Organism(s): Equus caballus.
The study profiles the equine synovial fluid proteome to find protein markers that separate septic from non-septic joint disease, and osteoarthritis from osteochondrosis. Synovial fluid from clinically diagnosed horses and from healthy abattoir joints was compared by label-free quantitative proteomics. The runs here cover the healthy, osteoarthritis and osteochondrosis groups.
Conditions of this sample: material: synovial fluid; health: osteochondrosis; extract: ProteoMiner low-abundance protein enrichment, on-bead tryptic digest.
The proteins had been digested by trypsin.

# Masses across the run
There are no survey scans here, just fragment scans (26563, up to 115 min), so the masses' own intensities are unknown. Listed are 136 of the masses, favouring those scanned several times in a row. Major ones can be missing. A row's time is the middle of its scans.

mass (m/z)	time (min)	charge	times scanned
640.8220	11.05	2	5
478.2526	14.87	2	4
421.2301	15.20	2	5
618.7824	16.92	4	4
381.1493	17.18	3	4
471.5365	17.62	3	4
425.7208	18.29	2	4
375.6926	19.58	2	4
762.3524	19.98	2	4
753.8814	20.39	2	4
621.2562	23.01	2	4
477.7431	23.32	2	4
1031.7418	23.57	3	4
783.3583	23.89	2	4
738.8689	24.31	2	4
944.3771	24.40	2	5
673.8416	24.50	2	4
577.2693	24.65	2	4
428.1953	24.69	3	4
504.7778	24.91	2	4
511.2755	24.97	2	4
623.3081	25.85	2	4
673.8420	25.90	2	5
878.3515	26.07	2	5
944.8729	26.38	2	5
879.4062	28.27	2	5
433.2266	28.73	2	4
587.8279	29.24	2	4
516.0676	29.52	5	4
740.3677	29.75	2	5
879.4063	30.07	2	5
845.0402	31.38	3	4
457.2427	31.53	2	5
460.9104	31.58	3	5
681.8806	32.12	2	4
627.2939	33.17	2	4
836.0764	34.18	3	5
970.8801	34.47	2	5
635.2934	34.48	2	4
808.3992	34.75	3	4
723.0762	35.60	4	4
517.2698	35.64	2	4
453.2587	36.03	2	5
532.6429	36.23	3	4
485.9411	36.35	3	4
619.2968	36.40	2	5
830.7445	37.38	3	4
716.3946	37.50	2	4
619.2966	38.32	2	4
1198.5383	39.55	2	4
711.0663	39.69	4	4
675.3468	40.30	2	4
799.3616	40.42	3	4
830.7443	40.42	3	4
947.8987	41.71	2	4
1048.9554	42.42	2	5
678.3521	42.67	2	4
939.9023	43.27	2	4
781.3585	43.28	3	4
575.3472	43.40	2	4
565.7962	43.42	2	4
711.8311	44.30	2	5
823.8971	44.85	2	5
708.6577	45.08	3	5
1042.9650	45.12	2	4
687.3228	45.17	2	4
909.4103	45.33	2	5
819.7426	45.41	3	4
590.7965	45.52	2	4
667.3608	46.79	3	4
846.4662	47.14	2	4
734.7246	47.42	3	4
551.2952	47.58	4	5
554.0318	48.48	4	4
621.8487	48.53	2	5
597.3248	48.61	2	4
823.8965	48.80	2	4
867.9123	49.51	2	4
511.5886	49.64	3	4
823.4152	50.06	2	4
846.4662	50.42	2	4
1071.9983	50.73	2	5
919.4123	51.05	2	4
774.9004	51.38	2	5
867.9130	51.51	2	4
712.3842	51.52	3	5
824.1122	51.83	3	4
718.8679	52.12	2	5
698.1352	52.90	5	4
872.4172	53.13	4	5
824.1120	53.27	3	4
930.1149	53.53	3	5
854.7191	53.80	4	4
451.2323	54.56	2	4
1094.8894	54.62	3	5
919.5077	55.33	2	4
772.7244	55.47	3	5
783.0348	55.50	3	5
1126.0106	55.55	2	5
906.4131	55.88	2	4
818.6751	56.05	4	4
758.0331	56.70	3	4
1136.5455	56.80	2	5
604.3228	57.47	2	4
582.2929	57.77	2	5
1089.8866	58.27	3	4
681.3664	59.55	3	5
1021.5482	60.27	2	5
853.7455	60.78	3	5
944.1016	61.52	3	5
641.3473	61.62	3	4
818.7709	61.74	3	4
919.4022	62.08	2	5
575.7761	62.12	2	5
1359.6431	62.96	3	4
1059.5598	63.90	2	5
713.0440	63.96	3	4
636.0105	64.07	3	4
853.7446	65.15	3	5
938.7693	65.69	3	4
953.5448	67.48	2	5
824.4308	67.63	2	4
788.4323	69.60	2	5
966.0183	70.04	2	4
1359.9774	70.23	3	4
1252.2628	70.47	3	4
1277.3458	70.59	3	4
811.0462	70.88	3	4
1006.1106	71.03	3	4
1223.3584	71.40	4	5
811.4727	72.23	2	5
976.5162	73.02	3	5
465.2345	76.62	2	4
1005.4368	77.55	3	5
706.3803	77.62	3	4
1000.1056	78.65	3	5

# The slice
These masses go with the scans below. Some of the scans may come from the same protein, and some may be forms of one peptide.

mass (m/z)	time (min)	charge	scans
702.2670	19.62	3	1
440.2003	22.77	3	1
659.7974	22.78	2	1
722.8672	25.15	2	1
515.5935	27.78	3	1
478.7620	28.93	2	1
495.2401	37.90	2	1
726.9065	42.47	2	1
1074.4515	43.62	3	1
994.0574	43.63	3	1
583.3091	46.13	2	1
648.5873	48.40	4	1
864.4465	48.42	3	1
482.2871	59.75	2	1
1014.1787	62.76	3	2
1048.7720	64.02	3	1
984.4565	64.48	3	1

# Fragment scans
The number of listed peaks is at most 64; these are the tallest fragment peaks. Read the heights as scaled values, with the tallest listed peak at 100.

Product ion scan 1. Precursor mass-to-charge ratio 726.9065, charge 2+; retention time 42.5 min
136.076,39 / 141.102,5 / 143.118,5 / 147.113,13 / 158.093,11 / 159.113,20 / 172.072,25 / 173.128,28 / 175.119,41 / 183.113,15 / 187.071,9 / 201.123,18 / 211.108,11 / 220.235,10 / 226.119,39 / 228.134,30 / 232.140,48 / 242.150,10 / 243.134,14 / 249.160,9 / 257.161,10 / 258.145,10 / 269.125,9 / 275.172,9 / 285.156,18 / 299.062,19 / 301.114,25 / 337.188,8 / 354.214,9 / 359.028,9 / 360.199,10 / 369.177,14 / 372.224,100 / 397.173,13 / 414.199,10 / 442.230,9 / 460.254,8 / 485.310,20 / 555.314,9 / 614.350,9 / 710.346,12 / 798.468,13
Sequences that fit:
1) INGEIQALELPQK: high
Protein: Apolipoprotein B (APOB, A0A3Q2HRX3)
Fragment matches: 147.113 y(1), 211.108 b(2)-NH3, 228.134 b(2), 257.161 a(3), 258.145 y(2)-NH3, 275.172 y(2), 285.156 b(3), 301.114 internal NGE, 354.214 y(3)-H2O, 372.224 y(3), 397.173 b(4)-NH3, 414.199 b(4), 442.230 internal EIQA, 485.310 y(4), 614.350 y(5), 798.468 y(7)

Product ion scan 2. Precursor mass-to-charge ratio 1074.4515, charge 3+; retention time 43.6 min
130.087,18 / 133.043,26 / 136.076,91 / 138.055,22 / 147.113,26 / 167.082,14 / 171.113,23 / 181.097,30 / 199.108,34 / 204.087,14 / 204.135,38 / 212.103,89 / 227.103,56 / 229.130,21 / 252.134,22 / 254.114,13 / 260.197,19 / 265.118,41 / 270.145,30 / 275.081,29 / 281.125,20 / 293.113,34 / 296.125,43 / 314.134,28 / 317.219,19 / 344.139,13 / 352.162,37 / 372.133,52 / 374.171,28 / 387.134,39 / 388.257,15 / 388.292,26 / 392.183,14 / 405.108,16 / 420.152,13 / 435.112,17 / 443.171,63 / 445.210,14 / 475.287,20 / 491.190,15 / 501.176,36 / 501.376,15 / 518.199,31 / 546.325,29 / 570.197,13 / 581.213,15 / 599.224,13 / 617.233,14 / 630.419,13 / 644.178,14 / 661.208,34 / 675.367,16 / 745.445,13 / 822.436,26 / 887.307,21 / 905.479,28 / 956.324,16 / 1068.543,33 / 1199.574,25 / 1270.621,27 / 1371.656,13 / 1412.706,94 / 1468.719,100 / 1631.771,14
Sequences that fit:
1) SSPNC[+57.0215]APEC[+57.0215]NC[+57.0215]PESYPTAMYC[+57.0215]DELKLK: high
Protein: Lumican (LUM, A0A9L0T021)
Fragment matches: 130.087 y(1)-NH3, 133.043 immonium C(cam), 136.076 immonium Y, 147.113 y(1), 252.134 internal PTA-H2O, 254.114 b(3)-H2O, 260.197 y(2), 270.145 internal PTA, 296.125 internal PES-H2O, 314.134 internal PES, 372.133 internal PNC[+57.0215], 387.134 internal PEC[+57.0215], 388.292 y(3), 405.108 internal C[+57.0215]DE, 435.112 internal C[+57.0215]NC[+57.0215], 443.171 internal PNC[+57.0215]A, 501.176 internal PEC[+57.0215]N, 501.376 y(4), 599.224 b(6)-H2O, 617.233 b(6), 630.419 y(5), 661.208 internal PEC[+57.0215]NC[+57.0215], 745.445 y(6), 905.479 y(7), 1068.543 y(8), 1199.574 y(9), 1270.621 y(10), 1371.656 y(11), 1468.719 y(12), 1631.771 y(13)

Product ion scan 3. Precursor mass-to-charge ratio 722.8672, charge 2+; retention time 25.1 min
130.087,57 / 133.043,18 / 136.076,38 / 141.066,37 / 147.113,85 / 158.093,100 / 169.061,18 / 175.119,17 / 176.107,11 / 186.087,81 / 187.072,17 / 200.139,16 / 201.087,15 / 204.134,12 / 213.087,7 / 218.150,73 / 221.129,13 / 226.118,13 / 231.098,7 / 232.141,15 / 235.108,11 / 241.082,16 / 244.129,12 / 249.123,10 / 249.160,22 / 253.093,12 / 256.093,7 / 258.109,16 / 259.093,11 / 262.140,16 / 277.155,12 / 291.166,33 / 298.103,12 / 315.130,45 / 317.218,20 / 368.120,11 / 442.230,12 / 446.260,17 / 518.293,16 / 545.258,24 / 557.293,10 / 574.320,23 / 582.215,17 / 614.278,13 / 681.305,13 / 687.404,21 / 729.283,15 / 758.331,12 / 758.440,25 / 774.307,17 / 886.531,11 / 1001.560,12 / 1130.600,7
Sequences that fit:
1) NAEEDKAIQEVAK: high
Protein: Mannose-binding protein C (MBL2, F7CI62)
Fragment matches: 130.087 y(1)-NH3, 147.113 y(1), 158.093 a(2), 169.061 b(2)-NH3, 186.087 b(2), 200.139 y(2)-H2O, 201.087 internal AE, 218.150 y(2), 231.098 internal EE-CO, 241.082 internal EE-H2O, 244.129 internal DK, 258.109 internal QE, 259.093 internal EE, 298.103 b(3)-NH3, 315.130 b(3), 317.218 y(3), 442.230 internal AIQE, 446.260 y(4), 557.293 y(5)-NH3, 574.320 y(5), 687.404 y(6), 758.331 b(7), 758.440 y(7), 886.531 y(8), 1001.560 y(9), 1130.600 y(10)

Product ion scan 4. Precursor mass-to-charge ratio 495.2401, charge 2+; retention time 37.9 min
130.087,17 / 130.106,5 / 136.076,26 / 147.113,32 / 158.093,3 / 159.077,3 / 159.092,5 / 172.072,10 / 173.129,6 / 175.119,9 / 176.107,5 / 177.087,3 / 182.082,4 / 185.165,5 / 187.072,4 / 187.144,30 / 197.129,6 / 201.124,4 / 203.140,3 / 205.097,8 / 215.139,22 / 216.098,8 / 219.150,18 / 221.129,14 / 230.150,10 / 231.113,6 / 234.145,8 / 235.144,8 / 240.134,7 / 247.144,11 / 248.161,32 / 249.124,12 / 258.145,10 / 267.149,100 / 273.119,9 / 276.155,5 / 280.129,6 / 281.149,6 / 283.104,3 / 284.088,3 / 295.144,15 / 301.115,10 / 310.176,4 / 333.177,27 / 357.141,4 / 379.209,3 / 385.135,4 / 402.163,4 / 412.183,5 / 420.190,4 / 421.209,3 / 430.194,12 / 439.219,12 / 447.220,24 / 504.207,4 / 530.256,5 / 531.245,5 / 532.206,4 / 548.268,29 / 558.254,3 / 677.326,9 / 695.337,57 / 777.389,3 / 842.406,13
Sequences that fit:
1) FFFTNGEK: high
Protein: Mannose-binding protein C (MBL2, F7CI62)
Fragment matches: 130.087 y(1)-NH3, 147.113 y(1), 159.077 internal GE-CO, 172.072 internal NG, 187.072 internal GE, 216.098 internal TN, 221.129 internal FT-CO, 231.113 internal FT-H2O, 249.124 internal FT, 258.145 y(2)-H2O, 267.149 a(2), 273.119 internal TNG, 276.155 y(2), 283.104 internal NGE-H2O, 295.144 b(2), 301.115 internal NGE, 333.177 y(3), 402.163 internal TNGE, 420.190 internal FTNG, 430.194 y(4)-NH3, 447.220 y(4), 530.256 y(5)-H2O, 531.245 y(5)-NH3, 548.268 y(5), 677.326 y(6)-H2O, 695.337 y(6), 842.406 y(7)

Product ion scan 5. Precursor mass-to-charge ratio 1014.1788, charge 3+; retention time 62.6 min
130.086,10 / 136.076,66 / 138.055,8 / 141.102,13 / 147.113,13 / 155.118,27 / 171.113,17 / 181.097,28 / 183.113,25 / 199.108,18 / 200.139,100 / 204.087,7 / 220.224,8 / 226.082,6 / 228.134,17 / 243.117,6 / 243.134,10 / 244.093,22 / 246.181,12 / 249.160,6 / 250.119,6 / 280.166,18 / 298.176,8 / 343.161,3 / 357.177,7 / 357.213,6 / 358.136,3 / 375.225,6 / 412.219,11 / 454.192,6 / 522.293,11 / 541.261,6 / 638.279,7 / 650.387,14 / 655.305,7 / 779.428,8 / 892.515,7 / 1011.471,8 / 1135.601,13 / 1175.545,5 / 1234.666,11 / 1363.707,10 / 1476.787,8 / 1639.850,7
Sequences that fit:
1) NIPTVNENLENYYLEVNELEKFEVK: high
Protein: Lumican (LUM, A0A9L0T021)
Fragment matches: 130.086 y(1)-NH3, 136.076 immonium Y, 147.113 y(1), 171.113 internal PT-CO, 181.097 internal PT-H2O, 199.108 internal PT, 200.139 a(2), 226.082 internal NE-H2O, 228.134 b(2), 243.134 internal LE, 244.093 internal NE, 246.181 y(2), 280.166 internal PTV-H2O, 298.176 internal PTV, 343.161 internal VNE, 357.177 internal ENL, 357.213 y(3)-H2O, 358.136 internal NEN, 375.225 y(3), 412.219 internal PTVN, 522.293 y(4), 541.261 internal PTVNE, 650.387 y(5), 655.305 internal PTVNEN, 779.428 y(6), 892.515 y(7), 1135.601 y(9), 1234.666 y(10), 1363.707 y(11), 1476.787 y(12), 1639.850 y(13)

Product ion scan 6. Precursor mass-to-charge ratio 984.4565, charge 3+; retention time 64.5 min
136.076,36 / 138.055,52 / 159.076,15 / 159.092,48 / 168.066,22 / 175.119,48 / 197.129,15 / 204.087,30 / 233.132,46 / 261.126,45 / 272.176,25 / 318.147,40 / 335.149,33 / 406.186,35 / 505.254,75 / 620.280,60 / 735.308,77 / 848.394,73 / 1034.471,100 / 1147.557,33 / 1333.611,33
Sequences that fit:
1) M[+15.9949]LGYSTGTAITSFGGGTGEIWLDDVAC[+57.0215]R: fairly high
Protein: Macrophage receptor with collagenous structure (MARCO, A0A3Q2I6Q7)
Fragment matches: 136.076 immonium Y, 159.076 internal TG, 159.092 immonium W, 175.119 y(1), 197.129 b(2)-CH4SO, 233.132 a(2), 261.126 b(2), 318.147 b(3), 335.149 y(2), 406.186 y(3), 505.254 y(4), 620.280 y(5), 735.308 y(6), 848.394 y(7), 1034.471 y(8), 1147.557 y(9), 1333.611 y(11)

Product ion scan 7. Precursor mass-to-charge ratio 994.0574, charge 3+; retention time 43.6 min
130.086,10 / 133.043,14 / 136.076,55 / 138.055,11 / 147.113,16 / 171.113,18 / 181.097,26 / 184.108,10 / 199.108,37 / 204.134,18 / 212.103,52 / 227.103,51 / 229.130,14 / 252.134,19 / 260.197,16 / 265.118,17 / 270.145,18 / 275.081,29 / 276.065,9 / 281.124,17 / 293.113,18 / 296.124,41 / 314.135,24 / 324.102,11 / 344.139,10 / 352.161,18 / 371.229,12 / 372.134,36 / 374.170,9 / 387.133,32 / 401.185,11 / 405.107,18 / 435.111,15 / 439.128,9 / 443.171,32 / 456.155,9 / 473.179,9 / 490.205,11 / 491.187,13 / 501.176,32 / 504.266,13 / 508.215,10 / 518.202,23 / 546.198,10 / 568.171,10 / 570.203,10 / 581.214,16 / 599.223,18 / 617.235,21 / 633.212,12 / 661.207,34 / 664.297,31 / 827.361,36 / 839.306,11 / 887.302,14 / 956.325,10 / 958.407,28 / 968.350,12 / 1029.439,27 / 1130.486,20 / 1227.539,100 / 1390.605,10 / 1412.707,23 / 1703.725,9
Compared with scan 2, this peptide measures about 241.18 Da lighter. Recurring here: scan 2's b(6), y(1) and y(2). Shifted by that mass: scan 2's y(6) to 504.266 (y(4) here), y(7) to 664.297 (y(5) here), y(8) to 827.361 (y(6) here), y(9) to 958.407 (y(7) here), y(10) to 1029.439 (y(8) here).
Sequences that fit:
1) SSPNC[+57.0215]APEC[+57.0215]NC[+57.0215]PESYPTAMYC[+57.0215]DELK: high
Protein: Lumican (LUM, A0A9L0T021)
Fragment matches: 130.086 y(1)-NH3, 133.043 immonium C(cam), 136.076 immonium Y, 147.113 y(1), 252.134 internal PTA-H2O, 260.197 y(2), 270.145 internal PTA, 296.124 internal PES-H2O, 314.135 internal PES, 371.229 y(3)-H2O, 372.134 internal PNC[+57.0215], 387.133 internal PEC[+57.0215], 401.185 internal PTAM, 405.107 internal C[+57.0215]DE, 435.111 internal C[+57.0215]NC[+57.0215], 439.128 internal YC[+57.0215]D, 443.171 internal PNC[+57.0215]A, 501.176 internal PEC[+57.0215]N, 504.266 y(4), 518.202 a(5), 546.198 b(5), 568.171 internal YC[+57.0215]DE, 599.223 b(6)-H2O, 617.235 b(6), 661.207 internal PEC[+57.0215]NC[+57.0215], 664.297 y(5), 827.361 y(6), 958.407 y(7), 1029.439 y(8), 1130.486 y(9), 1227.539 y(10), 1390.605 y(11), 1703.725 y(14)

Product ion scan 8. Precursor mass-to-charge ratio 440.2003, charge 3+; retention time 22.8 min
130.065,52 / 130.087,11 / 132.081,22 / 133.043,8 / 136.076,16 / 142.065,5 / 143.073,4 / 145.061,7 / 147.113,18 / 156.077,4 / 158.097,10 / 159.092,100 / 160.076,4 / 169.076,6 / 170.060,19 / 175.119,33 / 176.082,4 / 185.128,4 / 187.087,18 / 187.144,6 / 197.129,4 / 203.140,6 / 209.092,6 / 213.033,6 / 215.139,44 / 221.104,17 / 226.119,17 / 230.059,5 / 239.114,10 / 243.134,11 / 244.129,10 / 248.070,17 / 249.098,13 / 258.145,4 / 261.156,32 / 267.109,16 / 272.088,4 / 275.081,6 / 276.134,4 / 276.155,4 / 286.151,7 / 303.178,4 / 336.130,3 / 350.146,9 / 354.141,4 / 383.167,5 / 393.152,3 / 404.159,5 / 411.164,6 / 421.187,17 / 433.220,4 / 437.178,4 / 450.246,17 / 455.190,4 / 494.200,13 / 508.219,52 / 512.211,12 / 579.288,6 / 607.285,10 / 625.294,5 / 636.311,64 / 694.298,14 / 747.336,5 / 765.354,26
Sequences that fit:
1) GSEHTLWSC[+57.0215]NK: high
Protein: Macrophage receptor with collagenous structure (MARCO, A0A3Q2I6Q7)
Fragment matches: 130.087 y(1)-NH3, 133.043 immonium C(cam), 145.061 b(2), 147.113 y(1), 159.092 immonium W, 244.129 y(2)-NH3, 261.156 y(2), 336.130 internal SEH-H2O, 354.141 internal SEH, 383.167 a(4), 393.152 b(4)-H2O, 404.159 y(3)-NH3, 411.164 b(4), 421.187 y(3), 455.190 internal SEHT, 494.200 b(5)-H2O, 508.219 y(4), 512.211 b(5), 607.285 b(6)-H2O, 625.294 b(6), 694.298 y(5)
Likely co-fragmented peptide: LEGEFQR (2+, m/z 439.72): 175.119 y(1), 243.134 b(2), 303.178 y(2), 450.246 y(3), 579.288 y(4), 636.311 y(5), 765.354 y(6)

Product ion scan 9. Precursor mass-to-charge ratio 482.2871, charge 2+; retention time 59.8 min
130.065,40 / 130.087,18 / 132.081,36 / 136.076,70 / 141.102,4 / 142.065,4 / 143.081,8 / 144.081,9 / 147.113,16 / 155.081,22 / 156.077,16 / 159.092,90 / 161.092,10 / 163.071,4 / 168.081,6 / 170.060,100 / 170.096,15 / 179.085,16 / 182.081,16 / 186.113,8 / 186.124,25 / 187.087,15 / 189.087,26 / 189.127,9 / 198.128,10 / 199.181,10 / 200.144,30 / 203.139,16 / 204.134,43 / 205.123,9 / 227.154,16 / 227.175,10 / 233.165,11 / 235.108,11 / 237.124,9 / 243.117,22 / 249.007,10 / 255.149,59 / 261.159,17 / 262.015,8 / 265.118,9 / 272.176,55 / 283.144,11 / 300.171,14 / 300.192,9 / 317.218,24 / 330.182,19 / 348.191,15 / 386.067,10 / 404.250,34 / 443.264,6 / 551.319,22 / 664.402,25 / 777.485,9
Sequences that fit:
1) WLIFSLGK: high
Protein: Mannose-binding protein C (MBL2, F7CI62)
Fragment matches: 130.087 y(1)-NH3, 147.113 y(1), 159.092 immonium W, 186.124 y(2)-H2O, 204.134 y(2), 272.176 a(2), 300.171 b(2), 300.192 y(3)-NH3, 317.218 y(3), 330.182 internal IFS-H2O, 348.191 internal IFS, 404.250 y(4), 551.319 y(5), 664.402 y(6), 777.485 y(7)

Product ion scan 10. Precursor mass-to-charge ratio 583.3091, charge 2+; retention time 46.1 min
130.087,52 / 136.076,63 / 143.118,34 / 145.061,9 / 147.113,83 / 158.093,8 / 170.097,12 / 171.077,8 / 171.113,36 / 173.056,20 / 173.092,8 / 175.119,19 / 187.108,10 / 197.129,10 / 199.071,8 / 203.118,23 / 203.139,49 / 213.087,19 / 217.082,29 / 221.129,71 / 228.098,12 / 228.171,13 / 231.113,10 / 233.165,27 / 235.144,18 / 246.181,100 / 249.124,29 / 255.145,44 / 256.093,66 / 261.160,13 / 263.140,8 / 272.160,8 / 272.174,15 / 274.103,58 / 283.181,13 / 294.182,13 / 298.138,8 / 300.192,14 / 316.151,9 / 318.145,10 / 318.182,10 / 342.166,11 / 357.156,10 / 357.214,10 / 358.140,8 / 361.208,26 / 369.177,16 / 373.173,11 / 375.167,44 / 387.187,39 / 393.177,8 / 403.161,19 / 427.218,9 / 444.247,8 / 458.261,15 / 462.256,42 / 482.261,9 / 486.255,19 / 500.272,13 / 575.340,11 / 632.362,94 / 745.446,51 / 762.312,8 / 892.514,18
Sequences that fit:
1) GDTFLGITDVK: high
Protein: Mannose-binding protein C (MBL2, F7CI62)
Fragment matches: 130.087 y(1)-NH3, 143.118 internal LG-CO, 145.061 a(2), 147.113 y(1), 171.113 internal LG, 173.056 b(2), 199.071 internal DT-H2O, 217.082 internal DT, 221.129 internal TF-CO, 228.171 y(2)-H2O, 231.113 internal TF-H2O, 233.165 internal FL-CO, 246.181 y(2), 249.124 internal TF, 256.093 b(3)-H2O, 261.160 internal FL, 272.160 internal GIT, 274.103 b(3), 298.138 internal TDV-H2O, 316.151 internal TDV, 318.182 internal FLG, 361.208 y(3), 387.187 internal GITD, 403.161 b(4)-H2O, 444.247 y(4)-H2O, 462.256 y(4), 575.340 y(5), 632.362 y(6), 745.446 y(7), 892.514 y(8)

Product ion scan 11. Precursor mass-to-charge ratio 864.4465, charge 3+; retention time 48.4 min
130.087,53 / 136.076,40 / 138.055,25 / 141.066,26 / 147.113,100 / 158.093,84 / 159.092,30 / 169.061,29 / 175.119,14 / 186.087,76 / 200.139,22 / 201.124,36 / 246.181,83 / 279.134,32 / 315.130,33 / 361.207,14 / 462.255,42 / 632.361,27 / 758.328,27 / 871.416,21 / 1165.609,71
Relative to scan 3, this peptide measures about 1146.60 Da heavier. The peaks in common include that scan's b(2), b(3), b(7) and y(1).
Sequences that fit:
1) NAEEDKAIQEVAKGDTFLGITDVK: fairly high
Protein: Mannose-binding protein C (MBL2, F7CI62)
Fragment matches: 130.087 y(1)-NH3, 147.113 y(1), 158.093 a(2), 169.061 b(2)-NH3, 186.087 b(2), 200.139 internal KA, 246.181 y(2), 315.130 b(3), 361.207 y(3), 462.255 y(4), 632.361 y(6), 758.328 b(7), 871.416 b(8), 1165.609 y(11)

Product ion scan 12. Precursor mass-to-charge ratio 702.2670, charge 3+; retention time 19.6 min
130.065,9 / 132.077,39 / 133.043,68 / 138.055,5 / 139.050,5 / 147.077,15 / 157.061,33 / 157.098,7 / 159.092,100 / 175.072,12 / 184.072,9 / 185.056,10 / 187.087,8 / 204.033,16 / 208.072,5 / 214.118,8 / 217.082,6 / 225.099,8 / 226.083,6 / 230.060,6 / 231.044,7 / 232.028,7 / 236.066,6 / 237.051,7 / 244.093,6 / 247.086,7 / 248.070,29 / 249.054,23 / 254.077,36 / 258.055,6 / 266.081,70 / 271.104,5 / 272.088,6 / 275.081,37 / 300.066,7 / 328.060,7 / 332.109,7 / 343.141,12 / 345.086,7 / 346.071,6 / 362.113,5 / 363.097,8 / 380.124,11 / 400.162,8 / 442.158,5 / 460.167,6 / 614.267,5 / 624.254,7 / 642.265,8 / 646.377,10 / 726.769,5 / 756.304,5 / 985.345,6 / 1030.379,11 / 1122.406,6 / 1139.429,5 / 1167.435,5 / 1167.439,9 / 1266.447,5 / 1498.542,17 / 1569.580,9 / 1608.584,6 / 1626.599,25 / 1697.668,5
Sequences that fit:
1) SSWGSHNC[+57.0215]NHSEDAGVNC[+57.0215]S: high
Protein: Macrophage receptor with collagenous structure (MARCO, A0A3Q2I6Q7)
Fragment matches: 133.043 immonium C(cam), 147.077 a(2), 157.061 b(2)-H2O, 157.098 internal GV, 159.092 immonium W, 175.072 b(2), 214.118 internal VN, 217.082 internal SE, 225.099 internal SH, 244.093 internal DAG, 247.086 internal NC[+57.0215]-CO, 248.070 y(2)-H2O, 266.081 y(2), 275.081 internal NC[+57.0215], 332.109 internal SED, 343.141 b(3)-H2O, 362.113 y(3)-H2O, 363.097 y(3)-NH3, 380.124 y(3), 400.162 b(4)-H2O, 614.267 a(6), 624.254 b(6)-H2O, 642.265 b(6), 756.304 b(7), 1030.379 b(9), 1167.439 b(10), 1498.542 b(13), 1569.580 b(14), 1608.584 b(15)-H2O, 1626.599 b(15)

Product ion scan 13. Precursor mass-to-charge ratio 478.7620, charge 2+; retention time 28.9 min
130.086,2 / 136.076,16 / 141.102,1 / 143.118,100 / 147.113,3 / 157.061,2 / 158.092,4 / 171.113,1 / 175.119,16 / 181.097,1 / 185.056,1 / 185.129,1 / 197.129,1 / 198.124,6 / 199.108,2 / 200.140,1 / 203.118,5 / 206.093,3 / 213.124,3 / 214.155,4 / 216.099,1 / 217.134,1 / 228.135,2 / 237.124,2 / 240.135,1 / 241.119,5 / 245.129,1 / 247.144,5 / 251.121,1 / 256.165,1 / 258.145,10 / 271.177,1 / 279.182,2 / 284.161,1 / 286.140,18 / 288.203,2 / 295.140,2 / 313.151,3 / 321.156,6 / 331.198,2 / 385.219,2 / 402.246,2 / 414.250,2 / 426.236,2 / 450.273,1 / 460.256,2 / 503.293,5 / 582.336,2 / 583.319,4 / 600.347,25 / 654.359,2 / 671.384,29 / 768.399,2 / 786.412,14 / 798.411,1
Sequences that fit:
1) TPSAPASGIR: high
Protein: TATA-box binding protein associated factor 4 (TAF4, A0A9L0RJ52)
Fragment matches: 158.092 y(1)-NH3, 171.113 a(2), 175.119 y(1), 181.097 b(2)-H2O, 199.108 b(2), 216.099 internal ASG, 240.135 internal APA, 258.145 a(3), 271.177 y(2)-NH3, 286.140 b(3), 288.203 y(2), 313.151 internal PASG, 414.250 y(4)-H2O, 426.236 internal PASGI, 503.293 y(5), 582.336 y(6)-H2O, 583.319 y(6)-NH3, 600.347 y(6), 654.359 y(7)-NH3, 671.384 y(7)

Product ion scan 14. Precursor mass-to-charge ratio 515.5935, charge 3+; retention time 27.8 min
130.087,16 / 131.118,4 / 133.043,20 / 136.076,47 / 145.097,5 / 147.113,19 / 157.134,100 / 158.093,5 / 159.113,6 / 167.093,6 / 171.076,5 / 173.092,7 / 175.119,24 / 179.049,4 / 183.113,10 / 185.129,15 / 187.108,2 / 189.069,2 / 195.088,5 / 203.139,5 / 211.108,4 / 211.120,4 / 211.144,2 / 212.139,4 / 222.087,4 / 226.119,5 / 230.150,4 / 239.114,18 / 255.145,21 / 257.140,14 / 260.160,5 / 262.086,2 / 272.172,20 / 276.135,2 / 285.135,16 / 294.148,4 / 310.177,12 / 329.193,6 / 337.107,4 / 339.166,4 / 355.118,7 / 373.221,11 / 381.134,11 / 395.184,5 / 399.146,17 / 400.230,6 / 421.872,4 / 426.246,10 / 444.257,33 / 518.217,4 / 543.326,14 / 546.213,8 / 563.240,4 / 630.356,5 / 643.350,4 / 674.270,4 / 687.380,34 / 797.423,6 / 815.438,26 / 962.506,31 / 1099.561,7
Sequences that fit:
1) ALC[+57.0215]THFQGSVATPR: high
Protein: Mannose-binding protein C (MBL2, F7CI62)
Fragment matches: 133.043 immonium C(cam), 145.097 internal AT-CO, 157.134 a(2), 158.093 y(1)-NH3, 159.113 internal SV-CO, 173.092 internal AT, 175.119 y(1), 185.129 b(2), 187.108 internal SV, 211.120 internal TH-CO, 239.114 internal TH, 255.145 y(2)-NH3, 257.140 internal HF-CO, 262.086 internal C[+57.0215]T, 272.172 y(2), 276.135 internal FQ, 285.135 internal HF, 373.221 y(3), 381.134 internal C[+57.0215]TH-H2O, 399.146 internal C[+57.0215]TH, 426.246 y(4)-H2O, 444.257 y(4), 543.326 y(5), 546.213 internal C[+57.0215]THF, 630.356 y(6), 687.380 y(7), 797.423 y(8)-H2O, 815.438 y(8), 962.506 y(9), 1099.561 y(10)

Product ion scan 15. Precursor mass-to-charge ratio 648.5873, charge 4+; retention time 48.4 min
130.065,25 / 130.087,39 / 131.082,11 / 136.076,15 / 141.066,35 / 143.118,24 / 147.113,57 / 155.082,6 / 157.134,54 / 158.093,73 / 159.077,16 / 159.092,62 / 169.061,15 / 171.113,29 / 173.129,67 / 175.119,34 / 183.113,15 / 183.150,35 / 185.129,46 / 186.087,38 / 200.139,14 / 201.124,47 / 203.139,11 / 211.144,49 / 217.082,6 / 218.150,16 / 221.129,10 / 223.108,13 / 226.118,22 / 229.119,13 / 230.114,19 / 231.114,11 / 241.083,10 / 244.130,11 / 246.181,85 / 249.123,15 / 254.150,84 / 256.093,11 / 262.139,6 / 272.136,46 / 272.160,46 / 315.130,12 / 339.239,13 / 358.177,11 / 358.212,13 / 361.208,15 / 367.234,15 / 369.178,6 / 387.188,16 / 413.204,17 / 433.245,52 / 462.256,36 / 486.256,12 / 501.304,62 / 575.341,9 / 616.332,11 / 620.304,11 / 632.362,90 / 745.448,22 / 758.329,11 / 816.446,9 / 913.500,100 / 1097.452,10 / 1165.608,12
The same neutral mass as scan 11, in a different charge state and at about the same time. Shared peaks include that scan's b(3), b(7), y(1), y(2), y(3), y(4), y(6) and y(11).
Sequences that fit:
1) NAEEDKAIQEVAKGDTFLGITDVK: fairly high
Protein: Mannose-binding protein C (MBL2, F7CI62)
Fragment matches: 130.087 y(1)-NH3, 147.113 y(1), 158.093 a(2), 169.061 b(2)-NH3, 186.087 b(2), 246.181 y(2), 254.150 internal GIT-H2O, 272.160 internal GIT, 315.130 b(3), 361.208 y(3), 387.188 internal GITD, 462.256 y(4), 575.341 y(5), 632.362 y(6), 745.448 y(7), 758.329 b(7), 1165.608 y(11)

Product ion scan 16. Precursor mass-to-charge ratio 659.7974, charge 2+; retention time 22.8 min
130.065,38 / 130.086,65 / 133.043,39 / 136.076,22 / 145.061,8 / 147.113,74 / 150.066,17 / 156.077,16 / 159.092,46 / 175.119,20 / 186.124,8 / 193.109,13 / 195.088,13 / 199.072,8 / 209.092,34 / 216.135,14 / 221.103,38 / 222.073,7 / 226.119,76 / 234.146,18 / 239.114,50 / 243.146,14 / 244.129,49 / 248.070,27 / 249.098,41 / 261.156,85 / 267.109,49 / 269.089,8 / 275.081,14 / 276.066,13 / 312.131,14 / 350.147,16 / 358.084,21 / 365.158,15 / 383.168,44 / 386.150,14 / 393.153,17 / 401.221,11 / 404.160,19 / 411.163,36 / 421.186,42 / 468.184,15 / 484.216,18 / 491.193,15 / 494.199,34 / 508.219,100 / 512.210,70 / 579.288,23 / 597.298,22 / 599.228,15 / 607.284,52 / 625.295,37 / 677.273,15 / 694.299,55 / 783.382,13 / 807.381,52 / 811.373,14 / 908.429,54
Same neutral mass as scan 8, in a different charge state and at about the same time. Shared peaks include scan 8's b(4), b(5), b(6), y(1), y(2), y(3), y(4) and y(5).
Sequences that fit:
1) GSEHTLWSC[+57.0215]NK: high
Protein: Macrophage receptor with collagenous structure (MARCO, A0A3Q2I6Q7)
Fragment matches: 130.086 y(1)-NH3, 133.043 immonium C(cam), 145.061 b(2), 147.113 y(1), 159.092 immonium W, 221.103 internal HT-H2O, 239.114 internal HT, 243.146 y(2)-H2O, 244.129 y(2)-NH3, 248.070 internal SC[+57.0215], 249.098 internal EH-H2O, 261.156 y(2), 267.109 internal EH, 275.081 internal C[+57.0215]N, 383.168 a(4), 393.153 b(4)-H2O, 401.221 internal TLW, 404.160 y(3)-NH3, 411.163 b(4), 421.186 y(3), 484.216 a(5), 491.193 y(4)-NH3, 494.199 b(5)-H2O, 508.219 y(4), 512.210 b(5), 597.298 a(6), 607.284 b(6)-H2O, 625.295 b(6), 677.273 y(5)-NH3, 694.299 y(5), 783.382 a(7), 807.381 y(6), 811.373 b(7), 908.429 y(7)

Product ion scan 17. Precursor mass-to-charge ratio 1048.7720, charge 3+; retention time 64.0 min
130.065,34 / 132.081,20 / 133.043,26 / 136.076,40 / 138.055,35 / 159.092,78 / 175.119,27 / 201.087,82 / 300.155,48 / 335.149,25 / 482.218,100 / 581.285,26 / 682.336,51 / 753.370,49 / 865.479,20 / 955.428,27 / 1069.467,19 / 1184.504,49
Sequences that fit:
1) AEVFYNGSWGTIC[+57.0215]DDGWDNSDATVFC[+57.0215]R as its M+2 isotope: medium
2) AEVFYN[+0.9840]GSWGTIC[+57.0215]DDGWDNSDATVFC[+57.0215]R as its M+1 isotope: very low
Protein: Macrophage receptor with collagenous structure (MARCO, A0A3Q2I6Q7)
Fragment matches (top candidate): 133.043 immonium C(cam), 136.076 immonium Y, 159.092 immonium W, 175.119 y(1), 201.087 b(2), 300.155 b(3), 335.149 y(2), 482.218 y(3), 581.285 y(4), 682.336 y(5), 753.370 y(6), 955.428 y(8), 1069.467 y(9), 1184.504 y(10)

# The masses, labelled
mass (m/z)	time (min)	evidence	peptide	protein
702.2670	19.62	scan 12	SSWGSHNC[+57.0215]NHSEDAGVNC[+57.0215]S	MARCO
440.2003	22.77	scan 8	GSEHTLWSC[+57.0215]NK	MARCO
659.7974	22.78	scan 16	GSEHTLWSC[+57.0215]NK	MARCO
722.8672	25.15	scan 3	NAEEDKAIQEVAK	MBL2
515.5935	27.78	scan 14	ALC[+57.0215]THFQGSVATPR	MBL2
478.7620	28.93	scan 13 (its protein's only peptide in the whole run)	TPSAPASGIR	TAF4 (rests on one peptide)
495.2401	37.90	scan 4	FFFTNGEK	MBL2
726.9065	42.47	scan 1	INGEIQALELPQK	APOB
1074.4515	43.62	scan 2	SSPNC[+57.0215]APEC[+57.0215]NC[+57.0215]PESYPTAMYC[+57.0215]DELKLK	LUM
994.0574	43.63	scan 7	SSPNC[+57.0215]APEC[+57.0215]NC[+57.0215]PESYPTAMYC[+57.0215]DELK	LUM
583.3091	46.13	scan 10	GDTFLGITDVK	MBL2
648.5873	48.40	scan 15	NAEEDKAIQEVAKGDTFLGITDVK	MBL2
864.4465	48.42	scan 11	NAEEDKAIQEVAKGDTFLGITDVK	MBL2
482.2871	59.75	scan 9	WLIFSLGK	MBL2
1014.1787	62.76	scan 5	NIPTVNENLENYYLEVNELEKFEVK	LUM
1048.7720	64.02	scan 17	AEVFYNGSWGTIC[+57.0215]DDGWDNSDATVFC[+57.0215]R as its M+2 isotope (uncertain)	MARCO
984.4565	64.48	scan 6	M[+15.9949]LGYSTGTAITSFGGGTGEIWLDDVAC[+57.0215]R	MARCO

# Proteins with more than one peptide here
- Scans 2, 5 and 7: 3 peptides of Lumican (LUM, A0A9L0T021). These scans cover residues 49-75 and 284-308 of its 354 residues.
- Scans 3, 4, 9, 10, 11, 14 and 15: 6 peptides of Mannose-binding protein C (MBL2, F7CI62). These scans cover residues 124-131, 137-144 and 152-189 of its 248 residues.
- Scans 6, 8, 12, 16 and 17: 4 peptides of Macrophage receptor with collagenous structure (MARCO, A0A3Q2I6Q7). These scans cover residues 372-456 of its 456 residues.